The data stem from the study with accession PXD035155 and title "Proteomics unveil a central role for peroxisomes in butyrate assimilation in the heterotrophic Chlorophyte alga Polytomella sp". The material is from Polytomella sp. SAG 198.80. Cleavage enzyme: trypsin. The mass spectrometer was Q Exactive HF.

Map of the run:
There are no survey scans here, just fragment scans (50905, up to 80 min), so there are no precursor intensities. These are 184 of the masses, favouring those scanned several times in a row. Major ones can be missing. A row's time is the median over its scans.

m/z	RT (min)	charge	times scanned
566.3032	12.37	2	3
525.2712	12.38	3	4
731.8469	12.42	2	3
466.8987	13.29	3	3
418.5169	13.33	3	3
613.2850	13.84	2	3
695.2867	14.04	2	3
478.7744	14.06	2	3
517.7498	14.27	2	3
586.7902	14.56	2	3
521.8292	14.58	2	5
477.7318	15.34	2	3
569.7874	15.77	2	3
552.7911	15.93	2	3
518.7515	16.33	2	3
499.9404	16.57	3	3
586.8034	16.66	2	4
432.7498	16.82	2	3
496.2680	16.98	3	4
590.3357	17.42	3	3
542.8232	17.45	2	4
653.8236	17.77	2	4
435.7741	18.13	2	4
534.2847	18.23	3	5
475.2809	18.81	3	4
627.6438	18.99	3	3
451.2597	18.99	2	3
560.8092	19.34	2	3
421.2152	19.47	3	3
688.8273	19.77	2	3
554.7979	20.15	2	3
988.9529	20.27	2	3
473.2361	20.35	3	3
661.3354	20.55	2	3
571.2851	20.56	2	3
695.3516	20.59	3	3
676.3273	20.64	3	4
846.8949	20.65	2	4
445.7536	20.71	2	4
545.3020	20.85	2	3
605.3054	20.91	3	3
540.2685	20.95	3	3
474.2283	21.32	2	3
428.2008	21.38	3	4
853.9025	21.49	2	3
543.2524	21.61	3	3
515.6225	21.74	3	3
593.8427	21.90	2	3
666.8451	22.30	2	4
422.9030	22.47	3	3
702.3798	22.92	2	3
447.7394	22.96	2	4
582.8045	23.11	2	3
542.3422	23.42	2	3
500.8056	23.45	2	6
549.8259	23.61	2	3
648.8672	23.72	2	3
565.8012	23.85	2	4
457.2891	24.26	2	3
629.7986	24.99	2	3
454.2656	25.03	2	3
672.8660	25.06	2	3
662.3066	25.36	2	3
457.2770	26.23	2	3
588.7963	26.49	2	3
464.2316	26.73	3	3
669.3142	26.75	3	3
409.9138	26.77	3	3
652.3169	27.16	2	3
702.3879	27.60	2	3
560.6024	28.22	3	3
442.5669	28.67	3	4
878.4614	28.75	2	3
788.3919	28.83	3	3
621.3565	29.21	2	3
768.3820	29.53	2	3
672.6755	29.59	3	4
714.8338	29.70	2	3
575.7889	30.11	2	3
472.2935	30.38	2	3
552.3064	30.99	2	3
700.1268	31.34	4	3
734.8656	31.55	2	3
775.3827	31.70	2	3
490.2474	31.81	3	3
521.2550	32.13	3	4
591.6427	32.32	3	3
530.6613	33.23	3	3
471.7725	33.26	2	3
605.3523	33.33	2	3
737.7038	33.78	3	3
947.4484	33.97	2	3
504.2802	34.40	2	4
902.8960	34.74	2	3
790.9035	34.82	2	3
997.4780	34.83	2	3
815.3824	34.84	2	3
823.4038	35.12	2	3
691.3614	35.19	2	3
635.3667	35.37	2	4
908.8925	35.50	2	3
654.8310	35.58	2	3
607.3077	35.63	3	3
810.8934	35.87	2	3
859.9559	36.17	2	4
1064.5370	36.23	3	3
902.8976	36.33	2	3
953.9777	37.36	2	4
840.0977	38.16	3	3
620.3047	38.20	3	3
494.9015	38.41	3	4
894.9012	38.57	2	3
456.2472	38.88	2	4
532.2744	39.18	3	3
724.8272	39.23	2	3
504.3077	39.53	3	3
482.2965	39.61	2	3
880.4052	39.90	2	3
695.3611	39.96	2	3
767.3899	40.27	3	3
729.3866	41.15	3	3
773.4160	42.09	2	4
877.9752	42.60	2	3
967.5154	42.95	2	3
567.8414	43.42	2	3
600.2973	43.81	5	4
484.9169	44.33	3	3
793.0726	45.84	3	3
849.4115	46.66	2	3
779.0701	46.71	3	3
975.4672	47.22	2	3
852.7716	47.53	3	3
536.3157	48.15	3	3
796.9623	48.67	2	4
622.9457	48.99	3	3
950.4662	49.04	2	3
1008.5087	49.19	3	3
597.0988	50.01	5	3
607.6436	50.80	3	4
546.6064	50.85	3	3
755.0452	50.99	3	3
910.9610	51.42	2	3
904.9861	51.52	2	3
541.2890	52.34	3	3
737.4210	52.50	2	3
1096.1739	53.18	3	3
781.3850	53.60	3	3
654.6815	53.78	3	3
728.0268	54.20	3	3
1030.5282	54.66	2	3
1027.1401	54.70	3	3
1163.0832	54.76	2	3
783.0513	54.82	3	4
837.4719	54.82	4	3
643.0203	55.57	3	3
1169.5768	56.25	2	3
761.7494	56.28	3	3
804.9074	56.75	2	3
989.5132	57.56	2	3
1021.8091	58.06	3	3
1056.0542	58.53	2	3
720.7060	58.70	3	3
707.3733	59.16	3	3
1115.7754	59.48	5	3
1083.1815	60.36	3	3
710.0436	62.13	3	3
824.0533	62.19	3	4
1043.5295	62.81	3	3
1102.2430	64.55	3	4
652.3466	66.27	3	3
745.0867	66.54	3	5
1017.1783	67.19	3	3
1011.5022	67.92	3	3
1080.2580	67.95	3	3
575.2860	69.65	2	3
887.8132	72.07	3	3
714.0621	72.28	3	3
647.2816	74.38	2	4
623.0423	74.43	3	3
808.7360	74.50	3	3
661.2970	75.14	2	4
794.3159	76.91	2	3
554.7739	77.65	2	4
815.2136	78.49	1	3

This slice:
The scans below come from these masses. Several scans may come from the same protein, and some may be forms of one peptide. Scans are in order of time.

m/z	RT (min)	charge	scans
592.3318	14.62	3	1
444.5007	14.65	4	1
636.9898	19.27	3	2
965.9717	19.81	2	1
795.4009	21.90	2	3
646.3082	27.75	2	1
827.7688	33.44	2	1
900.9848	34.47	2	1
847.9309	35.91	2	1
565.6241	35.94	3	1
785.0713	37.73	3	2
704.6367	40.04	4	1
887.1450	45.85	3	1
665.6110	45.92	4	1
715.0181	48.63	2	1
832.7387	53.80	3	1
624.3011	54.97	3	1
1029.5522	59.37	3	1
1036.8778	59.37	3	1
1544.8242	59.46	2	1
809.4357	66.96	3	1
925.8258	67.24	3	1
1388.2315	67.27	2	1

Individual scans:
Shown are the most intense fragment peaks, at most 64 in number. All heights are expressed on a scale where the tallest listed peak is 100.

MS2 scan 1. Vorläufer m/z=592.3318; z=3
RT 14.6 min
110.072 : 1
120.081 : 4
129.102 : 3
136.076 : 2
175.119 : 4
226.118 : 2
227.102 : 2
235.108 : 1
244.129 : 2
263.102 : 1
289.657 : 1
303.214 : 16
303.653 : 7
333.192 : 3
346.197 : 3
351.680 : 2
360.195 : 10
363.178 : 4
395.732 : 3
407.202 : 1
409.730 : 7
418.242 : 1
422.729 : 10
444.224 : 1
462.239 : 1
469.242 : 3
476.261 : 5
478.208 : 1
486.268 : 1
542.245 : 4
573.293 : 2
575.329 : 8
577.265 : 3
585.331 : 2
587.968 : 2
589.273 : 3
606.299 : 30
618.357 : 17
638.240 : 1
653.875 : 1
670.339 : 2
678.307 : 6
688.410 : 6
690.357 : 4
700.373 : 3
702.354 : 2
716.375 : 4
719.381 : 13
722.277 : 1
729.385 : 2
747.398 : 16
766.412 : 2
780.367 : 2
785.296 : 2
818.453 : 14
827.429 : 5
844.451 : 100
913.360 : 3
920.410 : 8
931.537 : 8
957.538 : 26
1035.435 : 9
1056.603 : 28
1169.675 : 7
What each peak is: 175.119 y1 | 303.214 y2 | 418.242 y3 | 618.357 y5 | 747.398 y6 | 844.451 y7 | 422.729 y7^2 | 957.538 y8 | 1056.603 y9 | 653.875 y11^2 | 244.129 b2 | 469.242 b4 | 606.299 b5 | 303.653 b5^2 | 719.381 b6 | 360.195 b6^2 | 818.453 b7 | 409.730 b7^2 | 931.537 b8 | 729.385 y6-H2O | 827.429 y7-NH3 | 226.118 b2-H2O | 227.102 b2-NH3 | 589.273 b5-NH3 | 702.354 b6-NH3 | 351.680 b6-NH3^2 | 363.178 internal-PQH | 476.261 internal-PQHI | 542.245 internal-PESLD | 575.329 internal-PQHIV | 670.339 internal-PESLDK | 688.410 internal-PQHIVL | 110.072 imm. H
Best candidate: KDPQHIVLPESLDKR
Probability correct: 0.99
From: Phosphate acetyltransferase (PPAR00522_LOCUS16379, A0A7S0VCB8, Polytomella parva)

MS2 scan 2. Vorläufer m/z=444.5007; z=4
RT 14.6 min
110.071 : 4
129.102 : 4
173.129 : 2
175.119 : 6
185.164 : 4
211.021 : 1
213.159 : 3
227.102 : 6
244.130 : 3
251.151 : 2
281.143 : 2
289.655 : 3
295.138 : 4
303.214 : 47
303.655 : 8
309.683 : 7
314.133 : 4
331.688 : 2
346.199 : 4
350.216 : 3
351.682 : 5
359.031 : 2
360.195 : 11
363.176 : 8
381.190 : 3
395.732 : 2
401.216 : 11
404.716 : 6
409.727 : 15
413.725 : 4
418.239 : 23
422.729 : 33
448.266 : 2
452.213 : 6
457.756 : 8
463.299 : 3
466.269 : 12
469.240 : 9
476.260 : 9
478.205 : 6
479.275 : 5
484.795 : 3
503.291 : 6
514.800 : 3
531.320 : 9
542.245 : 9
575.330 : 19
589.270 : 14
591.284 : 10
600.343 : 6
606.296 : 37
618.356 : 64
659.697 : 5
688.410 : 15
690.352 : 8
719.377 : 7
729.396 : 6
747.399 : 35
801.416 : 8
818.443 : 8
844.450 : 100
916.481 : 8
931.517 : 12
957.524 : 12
The same neutral mass as scan 1, in a different charge state and at about the same time. Recurring here: that scan's y1, y2, y3, y5, y6, y7, y7^2 and y8.
What each peak is: 175.119 y1 | 303.214 y2 | 418.239 y3 | 531.320 y4 | 618.356 y5 | 309.683 y5^2 | 747.399 y6 | 844.450 y7 | 422.729 y7^2 | 957.524 y8 | 479.275 y8^2 | 244.130 b2 | 469.240 b4 | 606.296 b5 | 303.655 b5^2 | 719.377 b6 | 360.195 b6^2 | 818.443 b7 | 409.727 b7^2 | 466.269 b8^2 | 514.800 b9^2 | 401.216 y3-NH3 | 600.343 y5-H2O | 729.396 y6-H2O | 413.725 y7-H2O^2 | 227.102 b2-NH3 | 452.213 b4-NH3 | 589.270 b5-NH3 | 295.138 b5-NH3^2 | 351.682 b6-NH3^2 | 801.416 b7-NH3 | 457.756 b8-NH3^2 | 185.164 internal-IV-CO | 213.159 internal-IV | 251.151 internal-HI | 314.133 internal-PES | 350.216 internal-HIV | 363.176 internal-PQH | 463.299 internal-HIVL | 476.260 internal-PQHI | 478.205 internal-DPQH | 542.245 internal-PESLD | 575.330 internal-PQHIV | 688.410 internal-PQHIVL | 110.071 imm. H
Best candidate: KDPQHIVLPESLDKR
Probability correct: 0.99
From: Phosphate acetyltransferase (PPAR00522_LOCUS16379, A0A7S0VCB8, Polytomella parva)

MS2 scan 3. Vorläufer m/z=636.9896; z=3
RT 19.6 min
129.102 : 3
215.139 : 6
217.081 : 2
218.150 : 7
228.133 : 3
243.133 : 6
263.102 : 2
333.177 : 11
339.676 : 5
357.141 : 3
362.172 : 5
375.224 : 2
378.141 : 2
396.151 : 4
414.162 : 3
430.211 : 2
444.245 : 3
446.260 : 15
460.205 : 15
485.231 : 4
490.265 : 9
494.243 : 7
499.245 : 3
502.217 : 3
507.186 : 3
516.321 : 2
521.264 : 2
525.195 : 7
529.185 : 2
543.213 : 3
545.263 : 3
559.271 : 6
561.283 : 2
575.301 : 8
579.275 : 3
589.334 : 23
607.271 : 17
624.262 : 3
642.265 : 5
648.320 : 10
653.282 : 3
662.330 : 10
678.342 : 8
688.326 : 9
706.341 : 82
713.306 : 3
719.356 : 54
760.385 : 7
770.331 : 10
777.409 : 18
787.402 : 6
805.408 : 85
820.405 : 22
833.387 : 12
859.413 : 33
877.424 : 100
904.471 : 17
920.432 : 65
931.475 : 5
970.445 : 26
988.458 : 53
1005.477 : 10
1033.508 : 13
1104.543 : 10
What each peak is: 218.150 y2 | 333.177 y3 | 446.260 y4 | 575.301 y5 | 662.330 y6 | 719.356 y7 | 820.405 y8 | 877.424 y9 | 1005.477 y10 | 1104.543 y11 | 217.081 b2 | 460.205 b4 | 607.271 b5 | 706.341 b6 | 805.408 b7 | 904.471 b8 | 129.102 y1-H2O | 859.413 y9-H2O | 430.211 y9-H2O^2 | 988.458 y10-NH3 | 494.243 y10-H2O^2 | 688.326 b6-H2O | 787.402 b7-H2O | 579.275 a5 | 678.342 a6 | 777.409 a7 | 215.139 internal-EI-CO | 228.133 internal-VQ | 243.133 internal-EI | 263.102 internal-DF | 362.172 internal-DFV | 490.265 internal-KDFV
Best candidate: SEKDFVVVQGTGSEIDAK
Probability correct: 0.99
From: Phosphate acetyltransferase (PPAR00522_LOCUS16379, A0A7S0VCB8, Polytomella parva)

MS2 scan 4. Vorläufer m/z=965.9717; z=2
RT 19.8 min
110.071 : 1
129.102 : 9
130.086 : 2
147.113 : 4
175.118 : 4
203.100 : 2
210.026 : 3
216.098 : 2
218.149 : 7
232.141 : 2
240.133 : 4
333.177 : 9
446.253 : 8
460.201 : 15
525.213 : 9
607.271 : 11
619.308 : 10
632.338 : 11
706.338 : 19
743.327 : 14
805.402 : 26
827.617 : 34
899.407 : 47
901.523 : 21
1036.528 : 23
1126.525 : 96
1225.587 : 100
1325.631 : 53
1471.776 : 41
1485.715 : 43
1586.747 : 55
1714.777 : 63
Compared with scan 3, this peptide measures about 21.98 Da heavier. The peaks in common include that scan's b4, b5, b6, b7, y2, y3 and y4. Shifted by that mass: that scan's y9 to 899.407, y11 to 1126.525.
What each peak is: 147.113 y1 | 218.149 y2 | 333.177 y3 | 446.253 y4 | 899.407 y9 | 1126.525 y11 | 1225.587 y12 | 1586.747 y15 | 460.201 b4 | 607.271 b5 | 706.338 b6 | 805.402 b7 | 129.102 y1-H2O | 130.086 y1-NH3 | 216.098 internal-GTG
Best candidate: SEKDFVVVQGTGSEIDAK + a sodium ion in place of a proton (+21.982 Da) (site open)
Probability correct: 0.90
From: Phosphate acetyltransferase (PPAR00522_LOCUS16379, A0A7S0VCB8, Polytomella parva)

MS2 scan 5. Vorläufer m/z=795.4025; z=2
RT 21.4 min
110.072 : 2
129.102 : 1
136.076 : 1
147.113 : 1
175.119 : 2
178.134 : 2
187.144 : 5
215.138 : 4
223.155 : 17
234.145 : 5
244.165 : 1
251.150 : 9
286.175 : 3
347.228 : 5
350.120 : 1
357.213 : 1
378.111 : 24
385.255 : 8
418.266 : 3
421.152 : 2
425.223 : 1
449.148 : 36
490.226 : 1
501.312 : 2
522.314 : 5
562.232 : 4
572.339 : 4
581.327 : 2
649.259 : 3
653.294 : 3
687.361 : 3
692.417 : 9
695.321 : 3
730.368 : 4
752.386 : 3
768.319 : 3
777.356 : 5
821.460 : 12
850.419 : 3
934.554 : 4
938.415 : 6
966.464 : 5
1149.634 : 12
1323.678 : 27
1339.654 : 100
What each peak is: 147.113 y1 | 244.165 y2 | 572.339 y6 | 687.361 y7 | 850.419 y8 | 1339.654 y13 | 251.150 b2 | 129.102 y1-H2O | 223.155 a2 | 490.226 internal-PSTGF | 653.294 internal-PSTGFY | 110.072 imm. H | 136.076 imm. Y
Best candidate: HIPSTGFYDAVASPK
Probability correct: 0.99
From: Phosphate acetyltransferase (PPAR00522_LOCUS16379, A0A7S0VCB8, Polytomella parva)

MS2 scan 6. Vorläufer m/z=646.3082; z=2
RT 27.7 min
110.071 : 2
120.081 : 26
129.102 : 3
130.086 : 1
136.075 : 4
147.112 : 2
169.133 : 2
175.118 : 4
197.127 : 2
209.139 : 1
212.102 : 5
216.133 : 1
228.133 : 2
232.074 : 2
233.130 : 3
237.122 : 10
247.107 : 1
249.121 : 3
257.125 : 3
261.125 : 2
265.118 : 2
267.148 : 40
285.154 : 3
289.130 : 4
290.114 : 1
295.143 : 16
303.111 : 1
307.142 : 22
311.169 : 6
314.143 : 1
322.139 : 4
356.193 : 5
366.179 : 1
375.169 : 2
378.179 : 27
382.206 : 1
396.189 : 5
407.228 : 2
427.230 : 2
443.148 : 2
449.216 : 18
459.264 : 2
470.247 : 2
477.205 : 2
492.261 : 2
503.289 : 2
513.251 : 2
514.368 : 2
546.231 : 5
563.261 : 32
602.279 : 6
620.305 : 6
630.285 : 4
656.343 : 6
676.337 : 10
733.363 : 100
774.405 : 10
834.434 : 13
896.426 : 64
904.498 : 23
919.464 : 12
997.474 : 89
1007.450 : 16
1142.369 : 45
What each peak is: 147.112 y1 | 307.142 y2 | 378.179 y3 | 449.216 y4 | 563.261 y5 | 676.337 y6 | 733.363 y7 | 896.426 y8 | 997.474 y9 | 295.143 b2 | 396.189 b3 | 129.102 y1-H2O | 130.086 y1-NH3 | 289.130 y2-H2O | 290.114 y2-NH3 | 546.231 y5-NH3 | 267.148 a2 | 228.133 internal-IN | 232.074 internal-AC(cam) | 237.122 internal-TY-CO | 247.107 internal-TY-H2O | 249.121 internal-FT | 257.125 internal-NAA | 265.118 internal-TY | 285.154 internal-GIN | 303.111 internal-AAC(cam) | 322.139 internal-TYG | 356.193 internal-GINA | 120.081 imm. F | 136.075 imm. Y
Best candidate: FFTYGINAAC(cam)K
Probability correct: 0.99
From: Phosphate acetyltransferase (PPAR00522_LOCUS16379, A0A7S0VCB8, Polytomella parva)

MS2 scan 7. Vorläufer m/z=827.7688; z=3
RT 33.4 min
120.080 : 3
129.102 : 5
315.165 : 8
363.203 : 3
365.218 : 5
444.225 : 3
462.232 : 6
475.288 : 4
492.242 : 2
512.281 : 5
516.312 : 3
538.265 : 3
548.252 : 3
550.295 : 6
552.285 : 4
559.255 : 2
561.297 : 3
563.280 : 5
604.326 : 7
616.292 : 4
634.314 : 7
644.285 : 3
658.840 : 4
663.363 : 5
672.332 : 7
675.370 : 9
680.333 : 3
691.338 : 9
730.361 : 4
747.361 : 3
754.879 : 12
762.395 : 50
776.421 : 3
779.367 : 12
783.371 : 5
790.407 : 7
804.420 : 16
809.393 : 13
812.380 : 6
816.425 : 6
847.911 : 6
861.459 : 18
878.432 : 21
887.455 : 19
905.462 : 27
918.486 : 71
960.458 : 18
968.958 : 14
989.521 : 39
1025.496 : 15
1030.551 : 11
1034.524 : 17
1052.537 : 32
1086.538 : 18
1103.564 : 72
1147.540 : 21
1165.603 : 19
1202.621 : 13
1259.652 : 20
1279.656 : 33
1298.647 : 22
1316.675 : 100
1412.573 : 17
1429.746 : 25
What each peak is: 475.288 y4 | 604.326 y5 | 675.370 y6 | 762.395 y7 | 861.459 y8 | 918.486 y9 | 989.521 y10 | 1103.564 y11 | 552.285 y11^2 | 1202.621 y12 | 1259.652 y13 | 1316.675 y14 | 658.840 y14^2 | 1429.746 y15 | 363.203 b3 | 492.242 b4 | 563.280 b5 | 634.314 b6 | 691.338 b7 | 804.420 b8 | 905.462 b9 | 1052.537 b10 | 1279.656 b13 | 129.102 y1-H2O | 1086.538 y11-NH3 | 1298.647 y14-H2O | 887.455 b9-H2O | 1034.524 b10-H2O | 776.421 a8 | 315.165 internal-AGVS | 120.080 imm. F
Best candidate: SKFEAAGITFIGGVNAGVSAEEAKK
Probability correct: 0.99
From: Phosphate acetyltransferase (PPAR00522_LOCUS16379, A0A7S0VCB8, Polytomella parva)

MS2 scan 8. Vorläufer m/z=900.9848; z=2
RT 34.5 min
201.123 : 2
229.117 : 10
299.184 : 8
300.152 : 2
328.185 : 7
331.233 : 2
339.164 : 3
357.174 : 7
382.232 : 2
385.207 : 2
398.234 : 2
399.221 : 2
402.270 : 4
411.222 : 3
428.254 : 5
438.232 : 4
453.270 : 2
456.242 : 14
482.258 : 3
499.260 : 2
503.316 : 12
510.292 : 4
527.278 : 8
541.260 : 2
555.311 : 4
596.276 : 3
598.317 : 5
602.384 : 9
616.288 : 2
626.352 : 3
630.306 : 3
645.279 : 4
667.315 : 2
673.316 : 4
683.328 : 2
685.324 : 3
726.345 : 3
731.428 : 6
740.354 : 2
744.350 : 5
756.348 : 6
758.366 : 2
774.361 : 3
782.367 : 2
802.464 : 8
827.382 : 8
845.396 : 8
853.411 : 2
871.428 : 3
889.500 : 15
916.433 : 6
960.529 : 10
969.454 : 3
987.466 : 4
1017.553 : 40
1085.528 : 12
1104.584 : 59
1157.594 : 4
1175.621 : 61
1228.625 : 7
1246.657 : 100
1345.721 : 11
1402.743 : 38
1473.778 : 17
What each peak is: 331.233 y3 | 402.270 y4 | 503.316 y5 | 602.384 y6 | 731.428 y7 | 802.464 y8 | 889.500 y9 | 960.529 y10 | 1017.553 y11 | 1104.584 y12 | 1175.621 y13 | 1246.657 y14 | 1345.721 y15 | 1402.743 y16 | 1473.778 y17 | 229.117 b2 | 328.185 b3 | 399.221 b4 | 456.242 b5 | 555.311 b6 | 626.352 b7 | 438.232 b5-H2O | 201.123 a2 | 300.152 internal-EVA | 357.174 internal-EVAG
Best candidate: VEVAGVAASGASAEVTAALK
Probability correct: 0.99
From: Phosphate acetyltransferase (PPAR00522_LOCUS16379, A0A7S0VCB8, Polytomella parva)

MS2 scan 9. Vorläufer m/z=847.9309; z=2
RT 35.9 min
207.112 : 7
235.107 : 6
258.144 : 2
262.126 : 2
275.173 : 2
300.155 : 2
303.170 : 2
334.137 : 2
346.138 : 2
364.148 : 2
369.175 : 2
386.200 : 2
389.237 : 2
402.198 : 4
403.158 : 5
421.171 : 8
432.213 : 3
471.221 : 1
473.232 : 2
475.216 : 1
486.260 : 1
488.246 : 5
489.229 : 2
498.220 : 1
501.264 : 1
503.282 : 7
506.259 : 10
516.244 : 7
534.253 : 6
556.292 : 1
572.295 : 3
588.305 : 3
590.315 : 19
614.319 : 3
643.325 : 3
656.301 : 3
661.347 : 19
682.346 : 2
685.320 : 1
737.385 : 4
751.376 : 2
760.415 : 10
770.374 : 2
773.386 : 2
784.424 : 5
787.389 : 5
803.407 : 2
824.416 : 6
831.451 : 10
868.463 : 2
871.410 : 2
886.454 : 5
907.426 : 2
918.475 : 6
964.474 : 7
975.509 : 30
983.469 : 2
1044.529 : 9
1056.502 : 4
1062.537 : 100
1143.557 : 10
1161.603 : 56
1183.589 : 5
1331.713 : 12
What each peak is: 389.237 y3 | 503.282 y4 | 590.315 y5 | 661.347 y6 | 760.415 y7 | 831.451 y8 | 918.475 y9 | 975.509 y10 | 1062.537 y11 | 1161.603 y12 | 1331.713 y14 | 235.107 b2 | 364.148 b3 | 421.171 b4 | 534.253 b5 | 258.144 y2-H2O | 486.260 y4-NH3 | 572.295 y5-H2O | 1044.529 y11-H2O | 346.138 b3-H2O | 403.158 b4-H2O | 516.244 b5-H2O | 207.112 a2 | 506.259 a5 | 300.155 internal-EGL | 334.137 internal-FEG | 386.200 internal-ASNL
Best candidate: SFEGLVSGSAVASNLEK
Probability correct: 0.99
From: Phosphate acetyltransferase (PPAR00522_LOCUS16379, A0A7S0VCB8, Polytomella parva)

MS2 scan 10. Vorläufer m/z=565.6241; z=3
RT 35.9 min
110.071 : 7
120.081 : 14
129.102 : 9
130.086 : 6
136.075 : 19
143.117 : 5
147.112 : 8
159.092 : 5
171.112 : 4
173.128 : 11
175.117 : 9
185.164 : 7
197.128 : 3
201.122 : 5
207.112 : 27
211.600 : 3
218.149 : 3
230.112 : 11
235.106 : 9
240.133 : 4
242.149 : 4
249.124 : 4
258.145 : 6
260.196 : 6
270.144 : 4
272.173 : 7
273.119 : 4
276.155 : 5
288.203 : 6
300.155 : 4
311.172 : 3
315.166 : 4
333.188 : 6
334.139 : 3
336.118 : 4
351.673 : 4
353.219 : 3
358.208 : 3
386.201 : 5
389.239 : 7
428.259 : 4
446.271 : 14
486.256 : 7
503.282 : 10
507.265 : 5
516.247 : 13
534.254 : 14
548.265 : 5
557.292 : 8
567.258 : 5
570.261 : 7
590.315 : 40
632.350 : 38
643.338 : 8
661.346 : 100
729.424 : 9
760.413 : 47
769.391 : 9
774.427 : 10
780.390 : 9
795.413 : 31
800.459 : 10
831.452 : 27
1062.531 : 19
Same neutral mass as scan 9, in a different charge state and at about the same time. Recurring here: scan 9's b5, y3, y4, y5, y6, y7, y8 and y11.
What each peak is: 147.112 y1 | 276.155 y2 | 389.239 y3 | 503.282 y4 | 590.315 y5 | 661.346 y6 | 760.413 y7 | 831.452 y8 | 1062.531 y11 | 235.106 b2 | 534.254 b5 | 129.102 y1-H2O | 130.086 y1-NH3 | 258.145 y2-H2O | 486.256 y4-NH3 | 643.338 y6-H2O | 795.413 y16-H2O^2 | 516.247 b5-H2O | 207.112 a2 | 143.117 internal-GL-CO | 171.112 internal-GL | 242.149 internal-AVA | 273.119 internal-ASN | 300.155 internal-EGL | 315.166 internal-SNL | 334.139 internal-FEG | 386.201 internal-ASNL | 120.081 imm. F
Best candidate: SFEGLVSGSAVASNLEK
Probability correct: 0.99
From: Phosphate acetyltransferase (PPAR00522_LOCUS16379, A0A7S0VCB8, Polytomella parva)

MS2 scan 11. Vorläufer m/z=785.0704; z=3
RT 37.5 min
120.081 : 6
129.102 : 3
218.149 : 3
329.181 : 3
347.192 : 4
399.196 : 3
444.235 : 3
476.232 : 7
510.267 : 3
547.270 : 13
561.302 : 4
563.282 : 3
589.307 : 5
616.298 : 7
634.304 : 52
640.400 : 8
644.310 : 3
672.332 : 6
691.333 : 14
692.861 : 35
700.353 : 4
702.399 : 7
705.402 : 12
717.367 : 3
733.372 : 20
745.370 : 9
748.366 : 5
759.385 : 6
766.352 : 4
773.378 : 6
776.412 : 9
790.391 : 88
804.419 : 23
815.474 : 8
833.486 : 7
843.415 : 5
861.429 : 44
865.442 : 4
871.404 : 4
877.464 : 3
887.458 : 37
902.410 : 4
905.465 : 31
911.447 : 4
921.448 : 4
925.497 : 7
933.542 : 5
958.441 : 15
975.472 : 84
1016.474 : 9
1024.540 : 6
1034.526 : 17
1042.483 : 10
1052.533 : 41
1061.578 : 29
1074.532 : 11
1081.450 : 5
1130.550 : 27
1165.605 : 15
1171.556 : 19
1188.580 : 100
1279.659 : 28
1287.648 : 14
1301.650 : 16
Relative to scan 7, this peptide measures about 128.10 Da lighter. The peaks in common include scan 7's b5, b7, b8, b9, b10 and b13. Shifted by that mass: that scan's y4 to 347.192 (y3 here), y5 to 476.232 (y4 here), y6 to 547.270 (y5 here), y7 to 634.304 (y6 here), y8 to 733.372 (y7 here).
What each peak is: 218.149 y2 | 347.192 y3 | 476.232 y4 | 547.270 y5 | 634.304 y6 | 733.372 y7 | 790.391 y8 | 861.429 y9 | 975.472 y10 | 1074.532 y11 | 1188.580 y13 | 1301.650 y14 | 563.282 b5 | 691.333 b7 | 804.419 b8 | 905.465 b9 | 1052.533 b10 | 1165.605 b11 | 1279.659 b13 | 129.102 y1-H2O | 329.181 y3-H2O | 843.415 y9-H2O | 958.441 y10-NH3 | 1171.556 y13-NH3 | 616.298 b6-H2O | 887.458 b9-H2O | 444.235 b9-H2O^2 | 1034.526 b10-H2O | 1024.540 a10 | 120.081 imm. F
Best candidate: SKFEAAGITFIGGVNAGVSAEEAK
Probability correct: 0.99
From: Phosphate acetyltransferase (PPAR00522_LOCUS16379, A0A7S0VCB8, Polytomella parva)

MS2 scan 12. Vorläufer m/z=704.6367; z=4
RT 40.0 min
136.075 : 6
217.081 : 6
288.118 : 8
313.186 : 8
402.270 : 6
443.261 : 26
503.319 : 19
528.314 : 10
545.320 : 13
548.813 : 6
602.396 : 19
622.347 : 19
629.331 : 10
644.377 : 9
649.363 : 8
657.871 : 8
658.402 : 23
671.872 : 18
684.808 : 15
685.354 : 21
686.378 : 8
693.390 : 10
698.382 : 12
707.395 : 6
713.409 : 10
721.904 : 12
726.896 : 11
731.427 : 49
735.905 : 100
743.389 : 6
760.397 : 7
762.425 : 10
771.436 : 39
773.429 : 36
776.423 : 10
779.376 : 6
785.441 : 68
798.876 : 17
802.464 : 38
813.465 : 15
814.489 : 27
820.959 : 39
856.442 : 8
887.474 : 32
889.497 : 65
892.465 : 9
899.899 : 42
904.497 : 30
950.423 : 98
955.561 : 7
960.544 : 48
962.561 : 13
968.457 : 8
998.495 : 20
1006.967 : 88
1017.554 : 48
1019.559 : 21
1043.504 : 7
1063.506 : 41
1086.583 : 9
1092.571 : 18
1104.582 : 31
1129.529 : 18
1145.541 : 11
Compared with scan 8, the neutral mass is about 1014.56 Da heavier. Recurring here: that scan's y4, y5, y7, y8, y9, y10, y11 and y12.
What each peak is: 402.270 y4 | 503.319 y5 | 731.427 y7 | 802.464 y8 | 889.497 y9 | 960.544 y10 | 1017.554 y11 | 1104.582 y12 | 545.320 b4 | 658.402 b5 | 773.429 b6 | 887.474 b7 | 622.347 b10^2 | 671.872 b11^2 | 707.395 b12^2 | 735.905 b13^2 | 785.441 b14^2 | 820.959 b15^2 | 713.409 y7-H2O | 1086.583 y12-H2O | 892.465 y20-NH3^2 | 548.813 b9-H2O^2 | 698.382 b12-H2O^2 | 726.896 b13-H2O^2 | 776.423 b14-H2O^2 | 288.118 internal-SAE
Best candidate: RQLFLDNKVEVAGVAASGASAEVTAALK
Probability correct: 0.99
From: Phosphate acetyltransferase (PPAR00522_LOCUS16379, A0A7S0VCB8, Polytomella parva)

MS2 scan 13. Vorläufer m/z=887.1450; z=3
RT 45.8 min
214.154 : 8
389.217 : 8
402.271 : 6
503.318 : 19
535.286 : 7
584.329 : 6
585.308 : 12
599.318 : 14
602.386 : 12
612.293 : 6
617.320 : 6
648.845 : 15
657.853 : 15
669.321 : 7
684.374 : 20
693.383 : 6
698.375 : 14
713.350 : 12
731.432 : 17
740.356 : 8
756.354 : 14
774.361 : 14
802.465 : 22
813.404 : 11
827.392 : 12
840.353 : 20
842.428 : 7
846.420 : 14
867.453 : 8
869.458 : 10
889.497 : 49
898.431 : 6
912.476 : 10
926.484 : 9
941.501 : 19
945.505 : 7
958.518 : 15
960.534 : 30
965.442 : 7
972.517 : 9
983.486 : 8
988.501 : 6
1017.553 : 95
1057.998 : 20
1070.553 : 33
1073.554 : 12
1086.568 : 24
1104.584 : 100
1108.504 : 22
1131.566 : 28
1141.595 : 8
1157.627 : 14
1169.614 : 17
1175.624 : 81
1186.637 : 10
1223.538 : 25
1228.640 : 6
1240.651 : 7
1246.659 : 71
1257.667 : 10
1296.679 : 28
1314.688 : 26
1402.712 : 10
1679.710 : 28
Against scan 12, this peptide measures about 156.10 Da lighter. Recurring here: that scan's y4, y5, y7, y8, y9, y10, y11 and y12. Moved by the same mass, divided by the ion's charge: scan 12's b4 to 389.217 (b3 here), b6 to 617.320 (b5 here), b13^2 to 657.853 (b12^2 here).
What each peak is: 402.271 y4 | 503.318 y5 | 602.386 y6 | 731.432 y7 | 802.465 y8 | 889.497 y9 | 960.534 y10 | 1017.553 y11 | 1104.584 y12 | 1175.624 y13 | 1246.659 y14 | 389.217 b3 | 617.320 b5 | 1186.637 b10 | 1257.667 b11 | 1314.688 b12 | 657.853 b12^2 | 1086.568 y12-H2O | 1228.640 y14-H2O | 599.318 b5-H2O | 842.428 b7-NH3 | 941.501 b8-NH3 | 1070.553 b9-NH3 | 535.286 b9-H2O^2 | 1169.614 b10-NH3 | 585.308 b10-NH3^2 | 1240.651 b11-NH3 | 1296.679 b12-H2O | 648.845 b12-H2O^2 | 698.375 b13-H2O^2 | 214.154 a2
Best candidate: QLFLDNKVEVAGVAASGASAEVTAALK
Probability correct: 0.99
From: Phosphate acetyltransferase (PPAR00522_LOCUS16379, A0A7S0VCB8, Polytomella parva)

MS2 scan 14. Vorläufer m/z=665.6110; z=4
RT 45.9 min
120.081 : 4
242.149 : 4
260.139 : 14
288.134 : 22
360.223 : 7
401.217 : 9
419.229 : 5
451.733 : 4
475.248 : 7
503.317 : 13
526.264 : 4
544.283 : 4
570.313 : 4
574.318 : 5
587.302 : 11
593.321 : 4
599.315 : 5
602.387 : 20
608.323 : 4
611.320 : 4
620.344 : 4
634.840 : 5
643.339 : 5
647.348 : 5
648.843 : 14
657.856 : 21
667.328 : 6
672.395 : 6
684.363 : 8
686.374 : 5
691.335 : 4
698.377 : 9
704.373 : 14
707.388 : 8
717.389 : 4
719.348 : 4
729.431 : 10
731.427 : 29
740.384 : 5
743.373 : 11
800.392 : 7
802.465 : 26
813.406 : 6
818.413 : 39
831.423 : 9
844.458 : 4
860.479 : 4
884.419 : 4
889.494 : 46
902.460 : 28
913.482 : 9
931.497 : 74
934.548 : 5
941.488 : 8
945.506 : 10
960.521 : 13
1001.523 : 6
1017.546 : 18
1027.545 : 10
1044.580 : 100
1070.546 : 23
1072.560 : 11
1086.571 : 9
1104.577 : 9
Same neutral mass as scan 13, in a different charge state and at about the same time. The peaks in common include that scan's y5, y6, y7, y8, y9, y10, y11 and y12.
What each peak is: 503.317 y5 | 602.387 y6 | 731.427 y7 | 802.465 y8 | 889.494 y9 | 960.521 y10 | 1017.546 y11 | 1104.577 y12 | 844.458 y26^3 | 242.149 b2 | 657.856 b12^2 | 707.388 b13^2 | 1086.571 y12-H2O | 599.315 b5-H2O | 1070.546 b9-NH3 | 620.344 b11-H2O^2 | 648.843 b12-H2O^2 | 698.377 b13-H2O^2 | 120.081 imm. F
Best candidate: QLFLDNKVEVAGVAASGASAEVTAALK
Probability correct: 0.99
From: Phosphate acetyltransferase (PPAR00522_LOCUS16379, A0A7S0VCB8, Polytomella parva)

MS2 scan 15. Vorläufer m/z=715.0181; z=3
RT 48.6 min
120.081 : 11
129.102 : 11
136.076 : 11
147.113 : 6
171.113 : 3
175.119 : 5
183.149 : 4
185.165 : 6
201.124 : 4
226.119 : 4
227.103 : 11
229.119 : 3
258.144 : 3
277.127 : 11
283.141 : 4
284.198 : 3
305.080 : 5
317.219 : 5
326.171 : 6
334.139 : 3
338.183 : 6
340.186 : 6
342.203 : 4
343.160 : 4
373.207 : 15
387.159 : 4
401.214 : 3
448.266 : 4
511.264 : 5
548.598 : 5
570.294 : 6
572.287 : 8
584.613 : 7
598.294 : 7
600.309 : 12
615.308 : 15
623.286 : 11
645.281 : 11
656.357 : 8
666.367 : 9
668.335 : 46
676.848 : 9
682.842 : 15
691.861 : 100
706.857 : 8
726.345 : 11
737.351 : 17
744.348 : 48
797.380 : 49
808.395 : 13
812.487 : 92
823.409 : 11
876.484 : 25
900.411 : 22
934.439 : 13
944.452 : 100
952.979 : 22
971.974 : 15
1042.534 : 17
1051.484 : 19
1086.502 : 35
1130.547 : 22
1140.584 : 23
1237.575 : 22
What each peak is: 147.113 y1 | 317.219 y3 | 448.266 y4 | 668.335 y6 | 797.380 y7 | 944.452 y8 | 401.214 b4 | 645.281 b6 | 744.348 b7 | 1086.502 b10 | 600.309 b11^2 | 129.102 y1-H2O | 726.345 b7-H2O | 334.139 internal-FEG | 342.203 internal-EVL | 343.160 internal-LDN | 120.081 imm. F | 136.076 imm. Y
Best candidate: SGKQDEVLDNIFEGYMAVK
Probability correct: 0.99
From: Phosphate acetyltransferase (PPAR00522_LOCUS16379, A0A7S0VCB8, Polytomella parva)

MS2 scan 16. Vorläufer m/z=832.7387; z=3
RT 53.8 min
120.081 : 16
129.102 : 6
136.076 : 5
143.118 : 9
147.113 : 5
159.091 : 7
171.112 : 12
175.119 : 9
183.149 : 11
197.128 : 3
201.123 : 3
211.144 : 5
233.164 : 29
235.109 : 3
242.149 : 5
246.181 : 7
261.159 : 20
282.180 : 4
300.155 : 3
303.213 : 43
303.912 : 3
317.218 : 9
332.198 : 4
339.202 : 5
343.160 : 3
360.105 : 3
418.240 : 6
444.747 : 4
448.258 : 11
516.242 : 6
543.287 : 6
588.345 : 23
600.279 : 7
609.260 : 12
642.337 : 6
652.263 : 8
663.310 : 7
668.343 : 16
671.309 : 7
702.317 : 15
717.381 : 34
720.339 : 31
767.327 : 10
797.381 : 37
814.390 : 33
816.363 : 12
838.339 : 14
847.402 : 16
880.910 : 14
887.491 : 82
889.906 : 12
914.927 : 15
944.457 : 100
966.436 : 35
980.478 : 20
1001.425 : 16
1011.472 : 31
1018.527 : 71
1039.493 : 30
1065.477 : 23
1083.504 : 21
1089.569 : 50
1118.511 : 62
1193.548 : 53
Compared with scan 15, the neutral mass is about 353.16 Da heavier. The peaks in common include scan 15's y1, y3, y4, y6, y7 and y8.
What each peak is: 147.113 y1 | 246.181 y2 | 317.218 y3 | 448.258 y4 | 668.343 y6 | 797.381 y7 | 944.457 y8 | 814.390 y14^2 | 1039.493 y18^2 | 1118.511 y20^2 | 261.159 b2 | 332.198 b3 | 663.310 b12^2 | 720.339 b13^2 | 914.927 b16^2 | 129.102 y1-H2O | 233.164 a2 | 343.160 internal-LDN | 120.081 imm. F | 136.076 imm. Y
Best candidate: FLASGKQDEVLDNIFEGYMAVK with a sodium ion in place of a proton (+21.982 Da); the site is not settled
Probability correct: 0.90
From: Phosphate acetyltransferase (PPAR00522_LOCUS16379, A0A7S0VCB8, Polytomella parva)

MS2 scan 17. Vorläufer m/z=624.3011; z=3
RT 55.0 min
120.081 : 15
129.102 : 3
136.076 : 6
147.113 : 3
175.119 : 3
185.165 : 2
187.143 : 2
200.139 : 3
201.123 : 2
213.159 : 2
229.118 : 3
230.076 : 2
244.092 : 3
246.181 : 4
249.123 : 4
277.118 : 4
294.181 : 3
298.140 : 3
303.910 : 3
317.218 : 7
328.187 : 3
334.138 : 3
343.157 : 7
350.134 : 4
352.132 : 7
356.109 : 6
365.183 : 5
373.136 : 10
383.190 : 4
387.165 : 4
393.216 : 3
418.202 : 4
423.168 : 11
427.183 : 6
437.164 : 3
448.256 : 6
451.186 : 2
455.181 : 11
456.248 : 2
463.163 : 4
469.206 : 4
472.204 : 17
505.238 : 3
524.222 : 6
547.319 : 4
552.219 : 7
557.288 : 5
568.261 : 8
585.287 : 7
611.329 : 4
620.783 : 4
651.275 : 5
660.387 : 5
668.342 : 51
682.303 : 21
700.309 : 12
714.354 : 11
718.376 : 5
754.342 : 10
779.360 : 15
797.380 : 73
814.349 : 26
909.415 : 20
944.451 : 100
Relative to scan 15, this peptide measures about 272.15 Da lighter. Recurring here: that scan's y1, y3, y4, y6, y7 and y8. Shifted by that mass: scan 15's b6 to 373.136 (b3 here), b7 to 472.204 (b4 here), b10 to 814.349 (b7 here).
What each peak is: 147.113 y1 | 246.181 y2 | 317.218 y3 | 448.256 y4 | 611.329 y5 | 668.342 y6 | 797.380 y7 | 944.451 y8 | 244.092 b2 | 373.136 b3 | 472.204 b4 | 585.287 b5 | 700.309 b6 | 814.349 b7 | 129.102 y1-H2O | 356.109 b3-NH3 | 455.181 b4-NH3 | 568.261 b5-NH3 | 682.303 b6-H2O | 557.288 a5 | 185.165 internal-VL-CO | 201.123 internal-EV-CO | 213.159 internal-VL | 229.118 internal-EV | 230.076 internal-DN | 249.123 internal-FE-CO | 277.118 internal-FE | 328.187 internal-VLD | 334.138 internal-FEG | 350.134 internal-EGY | 352.132 internal-GYM | 423.168 internal-GYMA | 456.248 internal-LDNI | 120.081 imm. F | 136.076 imm. Y
Best candidate: QDEVLDNIFEGYMAVK
Probability correct: 0.99
From: Phosphate acetyltransferase (PPAR00522_LOCUS16379, A0A7S0VCB8, Polytomella parva)

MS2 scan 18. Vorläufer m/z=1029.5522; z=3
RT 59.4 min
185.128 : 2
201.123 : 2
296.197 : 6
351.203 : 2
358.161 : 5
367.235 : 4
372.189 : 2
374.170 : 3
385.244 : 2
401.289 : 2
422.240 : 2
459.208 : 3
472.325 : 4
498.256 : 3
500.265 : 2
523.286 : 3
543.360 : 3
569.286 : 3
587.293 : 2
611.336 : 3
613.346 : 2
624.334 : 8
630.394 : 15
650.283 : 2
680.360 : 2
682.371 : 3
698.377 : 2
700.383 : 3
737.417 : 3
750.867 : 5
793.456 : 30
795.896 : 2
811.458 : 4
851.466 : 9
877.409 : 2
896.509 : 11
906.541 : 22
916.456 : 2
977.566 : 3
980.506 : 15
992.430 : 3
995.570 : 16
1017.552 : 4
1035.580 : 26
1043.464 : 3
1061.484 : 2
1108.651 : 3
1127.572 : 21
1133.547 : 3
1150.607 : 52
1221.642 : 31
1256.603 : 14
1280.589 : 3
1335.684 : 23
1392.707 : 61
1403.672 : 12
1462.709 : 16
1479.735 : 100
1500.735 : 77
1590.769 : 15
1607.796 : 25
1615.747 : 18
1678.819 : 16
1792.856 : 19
What each peak is: 401.289 y3 | 472.325 y4 | 543.360 y5 | 630.394 y6 | 793.456 y7 | 906.541 y8 | 1035.580 y9 | 1150.607 y10 | 1221.642 y11 | 611.336 y11^2 | 1335.684 y12 | 1392.707 y13 | 1479.735 y14 | 1607.796 y15 | 1678.819 y16 | 1792.856 y17 | 185.128 b2 | 385.244 b4 | 613.346 b6 | 700.383 b7 | 896.509 b9 | 995.570 b10 | 1108.651 b11 | 1017.552 y9-H2O | 1462.709 y14-NH3 | 1590.769 y15-NH3 | 795.896 y15-NH3^2 | 367.235 b4-H2O | 682.371 b7-H2O | 977.566 b10-H2O | 201.123 internal-LS | 296.197 internal-PVV | 358.161 internal-DEL | 372.189 internal-SVNA
Best candidate: IALSLDSPVVISVNAQSGNADELYSAALLR
Probability correct: 0.99
From: Phosphate acetyltransferase (PPAR00522_LOCUS16379, A0A7S0VCB8, Polytomella parva)

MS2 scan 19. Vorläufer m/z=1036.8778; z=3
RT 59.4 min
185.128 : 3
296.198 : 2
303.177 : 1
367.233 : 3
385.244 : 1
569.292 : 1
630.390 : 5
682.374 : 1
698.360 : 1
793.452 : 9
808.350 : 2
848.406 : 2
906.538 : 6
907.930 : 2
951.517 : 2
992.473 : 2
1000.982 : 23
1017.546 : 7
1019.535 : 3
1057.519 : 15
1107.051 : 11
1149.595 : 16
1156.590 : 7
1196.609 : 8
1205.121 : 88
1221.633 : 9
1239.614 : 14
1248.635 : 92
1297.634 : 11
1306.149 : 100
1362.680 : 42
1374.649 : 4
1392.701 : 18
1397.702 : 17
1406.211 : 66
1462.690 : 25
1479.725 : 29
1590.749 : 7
What each peak is: nothing assigned
Best candidate: unknown

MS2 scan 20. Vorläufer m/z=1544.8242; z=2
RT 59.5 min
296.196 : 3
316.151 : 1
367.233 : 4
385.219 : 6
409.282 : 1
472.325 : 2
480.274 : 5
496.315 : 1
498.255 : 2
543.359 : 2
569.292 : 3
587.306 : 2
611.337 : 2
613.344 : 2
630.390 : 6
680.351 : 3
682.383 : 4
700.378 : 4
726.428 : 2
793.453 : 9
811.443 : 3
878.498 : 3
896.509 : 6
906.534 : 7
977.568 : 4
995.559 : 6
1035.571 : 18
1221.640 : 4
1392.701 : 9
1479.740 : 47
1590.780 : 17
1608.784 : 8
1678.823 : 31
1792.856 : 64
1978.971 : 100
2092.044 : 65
What each peak is: 472.325 y4 | 543.359 y5 | 630.390 y6 | 793.453 y7 | 906.534 y8 | 1035.571 y9 | 1221.640 y11 | 1392.701 y13 | 1479.740 y14 | 1678.823 y16 | 1792.856 y17 | 1978.971 y19 | 2092.044 y20 | 613.344 b6 | 700.378 b7 | 896.509 b9 | 995.559 b10 | 1590.780 y15-NH3 | 367.233 b4-H2O | 682.383 b7-H2O | 878.498 b9-H2O | 977.568 b10-H2O | 296.196 internal-PVV
Best candidate: IALSLDSPVVISVNAQSGNADELYSAALLR selected as M+2
Probability correct: 0.99
From: Phosphate acetyltransferase (PPAR00522_LOCUS16379, A0A7S0VCB8, Polytomella parva)

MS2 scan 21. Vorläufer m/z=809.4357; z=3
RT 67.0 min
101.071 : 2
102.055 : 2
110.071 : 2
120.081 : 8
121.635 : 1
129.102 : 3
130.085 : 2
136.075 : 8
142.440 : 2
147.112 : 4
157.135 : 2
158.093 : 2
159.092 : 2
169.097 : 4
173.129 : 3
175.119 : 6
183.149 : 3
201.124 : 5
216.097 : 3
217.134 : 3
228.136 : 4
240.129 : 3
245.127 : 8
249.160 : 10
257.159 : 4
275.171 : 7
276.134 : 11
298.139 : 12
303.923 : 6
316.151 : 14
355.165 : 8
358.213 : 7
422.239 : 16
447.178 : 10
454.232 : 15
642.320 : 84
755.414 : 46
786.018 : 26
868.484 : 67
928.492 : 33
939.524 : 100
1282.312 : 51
What each peak is: 147.112 y1 | 275.171 y2 | 422.239 y3 | 642.320 y5 | 755.414 y6 | 868.484 y7 | 939.524 y8 | 928.492 y17^2 | 316.151 b3 | 129.102 y1-H2O | 130.085 y1-NH3 | 257.159 y2-H2O | 169.097 b2-H2O | 298.139 b3-H2O | 454.232 b5-H2O | 216.097 internal-NT | 217.134 internal-PF-CO | 245.127 internal-PF | 276.134 internal-FQ | 358.213 internal-PFL | 101.071 imm. Q | 102.055 imm. E | 120.081 imm. F | 136.075 imm. Y
Best candidate: VSEVGVSSGNTPFLLALLGYFQK
Probability correct: 0.90
From: Phosphate acetyltransferase (PPAR00522_LOCUS16379, A0A7S0VCB8, Polytomella parva)

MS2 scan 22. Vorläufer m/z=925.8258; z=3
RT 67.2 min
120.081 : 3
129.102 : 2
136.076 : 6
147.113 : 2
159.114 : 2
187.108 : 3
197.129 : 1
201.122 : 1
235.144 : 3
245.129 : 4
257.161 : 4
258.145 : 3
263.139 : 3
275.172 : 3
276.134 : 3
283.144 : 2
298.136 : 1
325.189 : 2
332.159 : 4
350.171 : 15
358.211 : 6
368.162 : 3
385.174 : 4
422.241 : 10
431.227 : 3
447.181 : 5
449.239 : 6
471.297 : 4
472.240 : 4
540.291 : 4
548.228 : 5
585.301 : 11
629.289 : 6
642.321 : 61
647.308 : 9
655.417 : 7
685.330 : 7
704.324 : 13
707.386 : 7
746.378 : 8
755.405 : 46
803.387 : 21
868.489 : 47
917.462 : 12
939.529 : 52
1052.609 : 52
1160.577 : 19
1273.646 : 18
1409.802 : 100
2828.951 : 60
Compared with scan 21, the neutral mass is about 349.17 Da heavier. Shared peaks include that scan's y1, y2, y3, y5, y6, y7 and y8.
What each peak is: 147.113 y1 | 275.172 y2 | 422.241 y3 | 585.301 y4 | 642.321 y5 | 755.405 y6 | 868.489 y7 | 939.529 y8 | 1052.609 y9 | 1409.802 y12 | 187.108 b2 | 350.171 b3 | 449.239 b4 | 129.102 y1-H2O | 257.161 y2-H2O | 258.145 y2-NH3 | 332.159 b3-H2O | 431.227 b4-H2O | 647.308 b6-H2O | 746.378 b7-H2O | 803.387 b8-H2O | 159.114 a2 | 235.144 internal-VY-CO | 245.129 internal-PF | 263.139 internal-VY | 276.134 internal-FQ | 358.211 internal-PFL | 368.162 internal-GYF | 471.297 internal-PFLL | 655.417 internal-PFLLAL | 120.081 imm. F | 136.076 imm. Y
Best candidate: SVYVSEVGVSSGNTPFLLALLGYFQK
Probability correct: 0.99
From: Phosphate acetyltransferase (PPAR00522_LOCUS16379, A0A7S0VCB8, Polytomella parva)

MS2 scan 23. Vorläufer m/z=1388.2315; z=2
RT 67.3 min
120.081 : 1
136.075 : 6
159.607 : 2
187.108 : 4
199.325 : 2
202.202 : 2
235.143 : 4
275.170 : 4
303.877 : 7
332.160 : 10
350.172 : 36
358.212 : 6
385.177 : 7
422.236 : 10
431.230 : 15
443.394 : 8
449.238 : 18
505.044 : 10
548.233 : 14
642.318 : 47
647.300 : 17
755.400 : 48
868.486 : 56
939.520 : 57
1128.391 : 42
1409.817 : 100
The same neutral mass as scan 22, at another charge and at about the same time. Recurring here: that scan's b4, y2, y3, y5, y6, y7, y8 and y12.
What each peak is: 275.170 y2 | 422.236 y3 | 642.318 y5 | 755.400 y6 | 868.486 y7 | 939.520 y8 | 1409.817 y12 | 187.108 b2 | 350.172 b3 | 449.238 b4 | 332.160 b3-H2O | 431.230 b4-H2O | 647.300 b6-H2O | 358.212 internal-PFL | 120.081 imm. F | 136.075 imm. Y
Best candidate: SVYVSEVGVSSGNTPFLLALLGYFQK
Probability correct: 0.90
From: Phosphate acetyltransferase (PPAR00522_LOCUS16379, A0A7S0VCB8, Polytomella parva)

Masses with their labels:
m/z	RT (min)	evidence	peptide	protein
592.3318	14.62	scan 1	KDPQHIVLPESLDKR	Phosphate acetyltransferase (A0A7S0VCB8)
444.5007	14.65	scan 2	KDPQHIVLPESLDKR	Phosphate acetyltransferase (A0A7S0VCB8)
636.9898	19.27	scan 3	SEKDFVVVQGTGSEIDAK	Phosphate acetyltransferase (A0A7S0VCB8)
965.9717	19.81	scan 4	SEKDFVVVQGTGSEIDAK + a sodium ion in place of a proton (+21.982 Da) (site open)	Phosphate acetyltransferase (A0A7S0VCB8)
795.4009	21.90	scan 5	HIPSTGFYDAVASPK	Phosphate acetyltransferase (A0A7S0VCB8)
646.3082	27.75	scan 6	FFTYGINAAC(cam)K	Phosphate acetyltransferase (A0A7S0VCB8)
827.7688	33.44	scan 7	SKFEAAGITFIGGVNAGVSAEEAKK	Phosphate acetyltransferase (A0A7S0VCB8)
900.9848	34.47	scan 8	VEVAGVAASGASAEVTAALK	Phosphate acetyltransferase (A0A7S0VCB8)
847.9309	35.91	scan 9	SFEGLVSGSAVASNLEK	Phosphate acetyltransferase (A0A7S0VCB8)
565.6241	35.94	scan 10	SFEGLVSGSAVASNLEK	Phosphate acetyltransferase (A0A7S0VCB8)
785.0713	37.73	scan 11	SKFEAAGITFIGGVNAGVSAEEAK	Phosphate acetyltransferase (A0A7S0VCB8)
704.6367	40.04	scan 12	RQLFLDNKVEVAGVAASGASAEVTAALK	Phosphate acetyltransferase (A0A7S0VCB8)
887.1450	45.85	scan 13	QLFLDNKVEVAGVAASGASAEVTAALK	Phosphate acetyltransferase (A0A7S0VCB8)
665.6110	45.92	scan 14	QLFLDNKVEVAGVAASGASAEVTAALK	Phosphate acetyltransferase (A0A7S0VCB8)
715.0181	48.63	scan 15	SGKQDEVLDNIFEGYMAVK	Phosphate acetyltransferase (A0A7S0VCB8)
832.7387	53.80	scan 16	FLASGKQDEVLDNIFEGYMAVK, carrying a sodium ion in place of a proton (+21.982 Da) at an undetermined site	Phosphate acetyltransferase (A0A7S0VCB8)
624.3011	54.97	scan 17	QDEVLDNIFEGYMAVK	Phosphate acetyltransferase (A0A7S0VCB8)
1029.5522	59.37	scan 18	IALSLDSPVVISVNAQSGNADELYSAALLR	Phosphate acetyltransferase (A0A7S0VCB8)
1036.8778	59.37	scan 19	unknown	-
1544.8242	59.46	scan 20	IALSLDSPVVISVNAQSGNADELYSAALLR selected as M+2	Phosphate acetyltransferase (A0A7S0VCB8)
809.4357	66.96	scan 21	VSEVGVSSGNTPFLLALLGYFQK	Phosphate acetyltransferase (A0A7S0VCB8)
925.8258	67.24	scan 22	SVYVSEVGVSSGNTPFLLALLGYFQK	Phosphate acetyltransferase (A0A7S0VCB8)
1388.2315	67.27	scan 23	SVYVSEVGVSSGNTPFLLALLGYFQK	Phosphate acetyltransferase (A0A7S0VCB8)

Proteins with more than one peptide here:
- Scans 1, 2, 3, 4, 5, 6, 7, 8, 9, 10, 11, 12, 13, 14, 15, 16, 17, 18, 20, 21, 22 and 23: 16 peptides of Phosphate acetyltransferase (PPAR00522_LOCUS16379, A0A7S0VCB8, Polytomella parva). These scans cover residues 39-79, 102-241 and 254-279 of its 583 residues.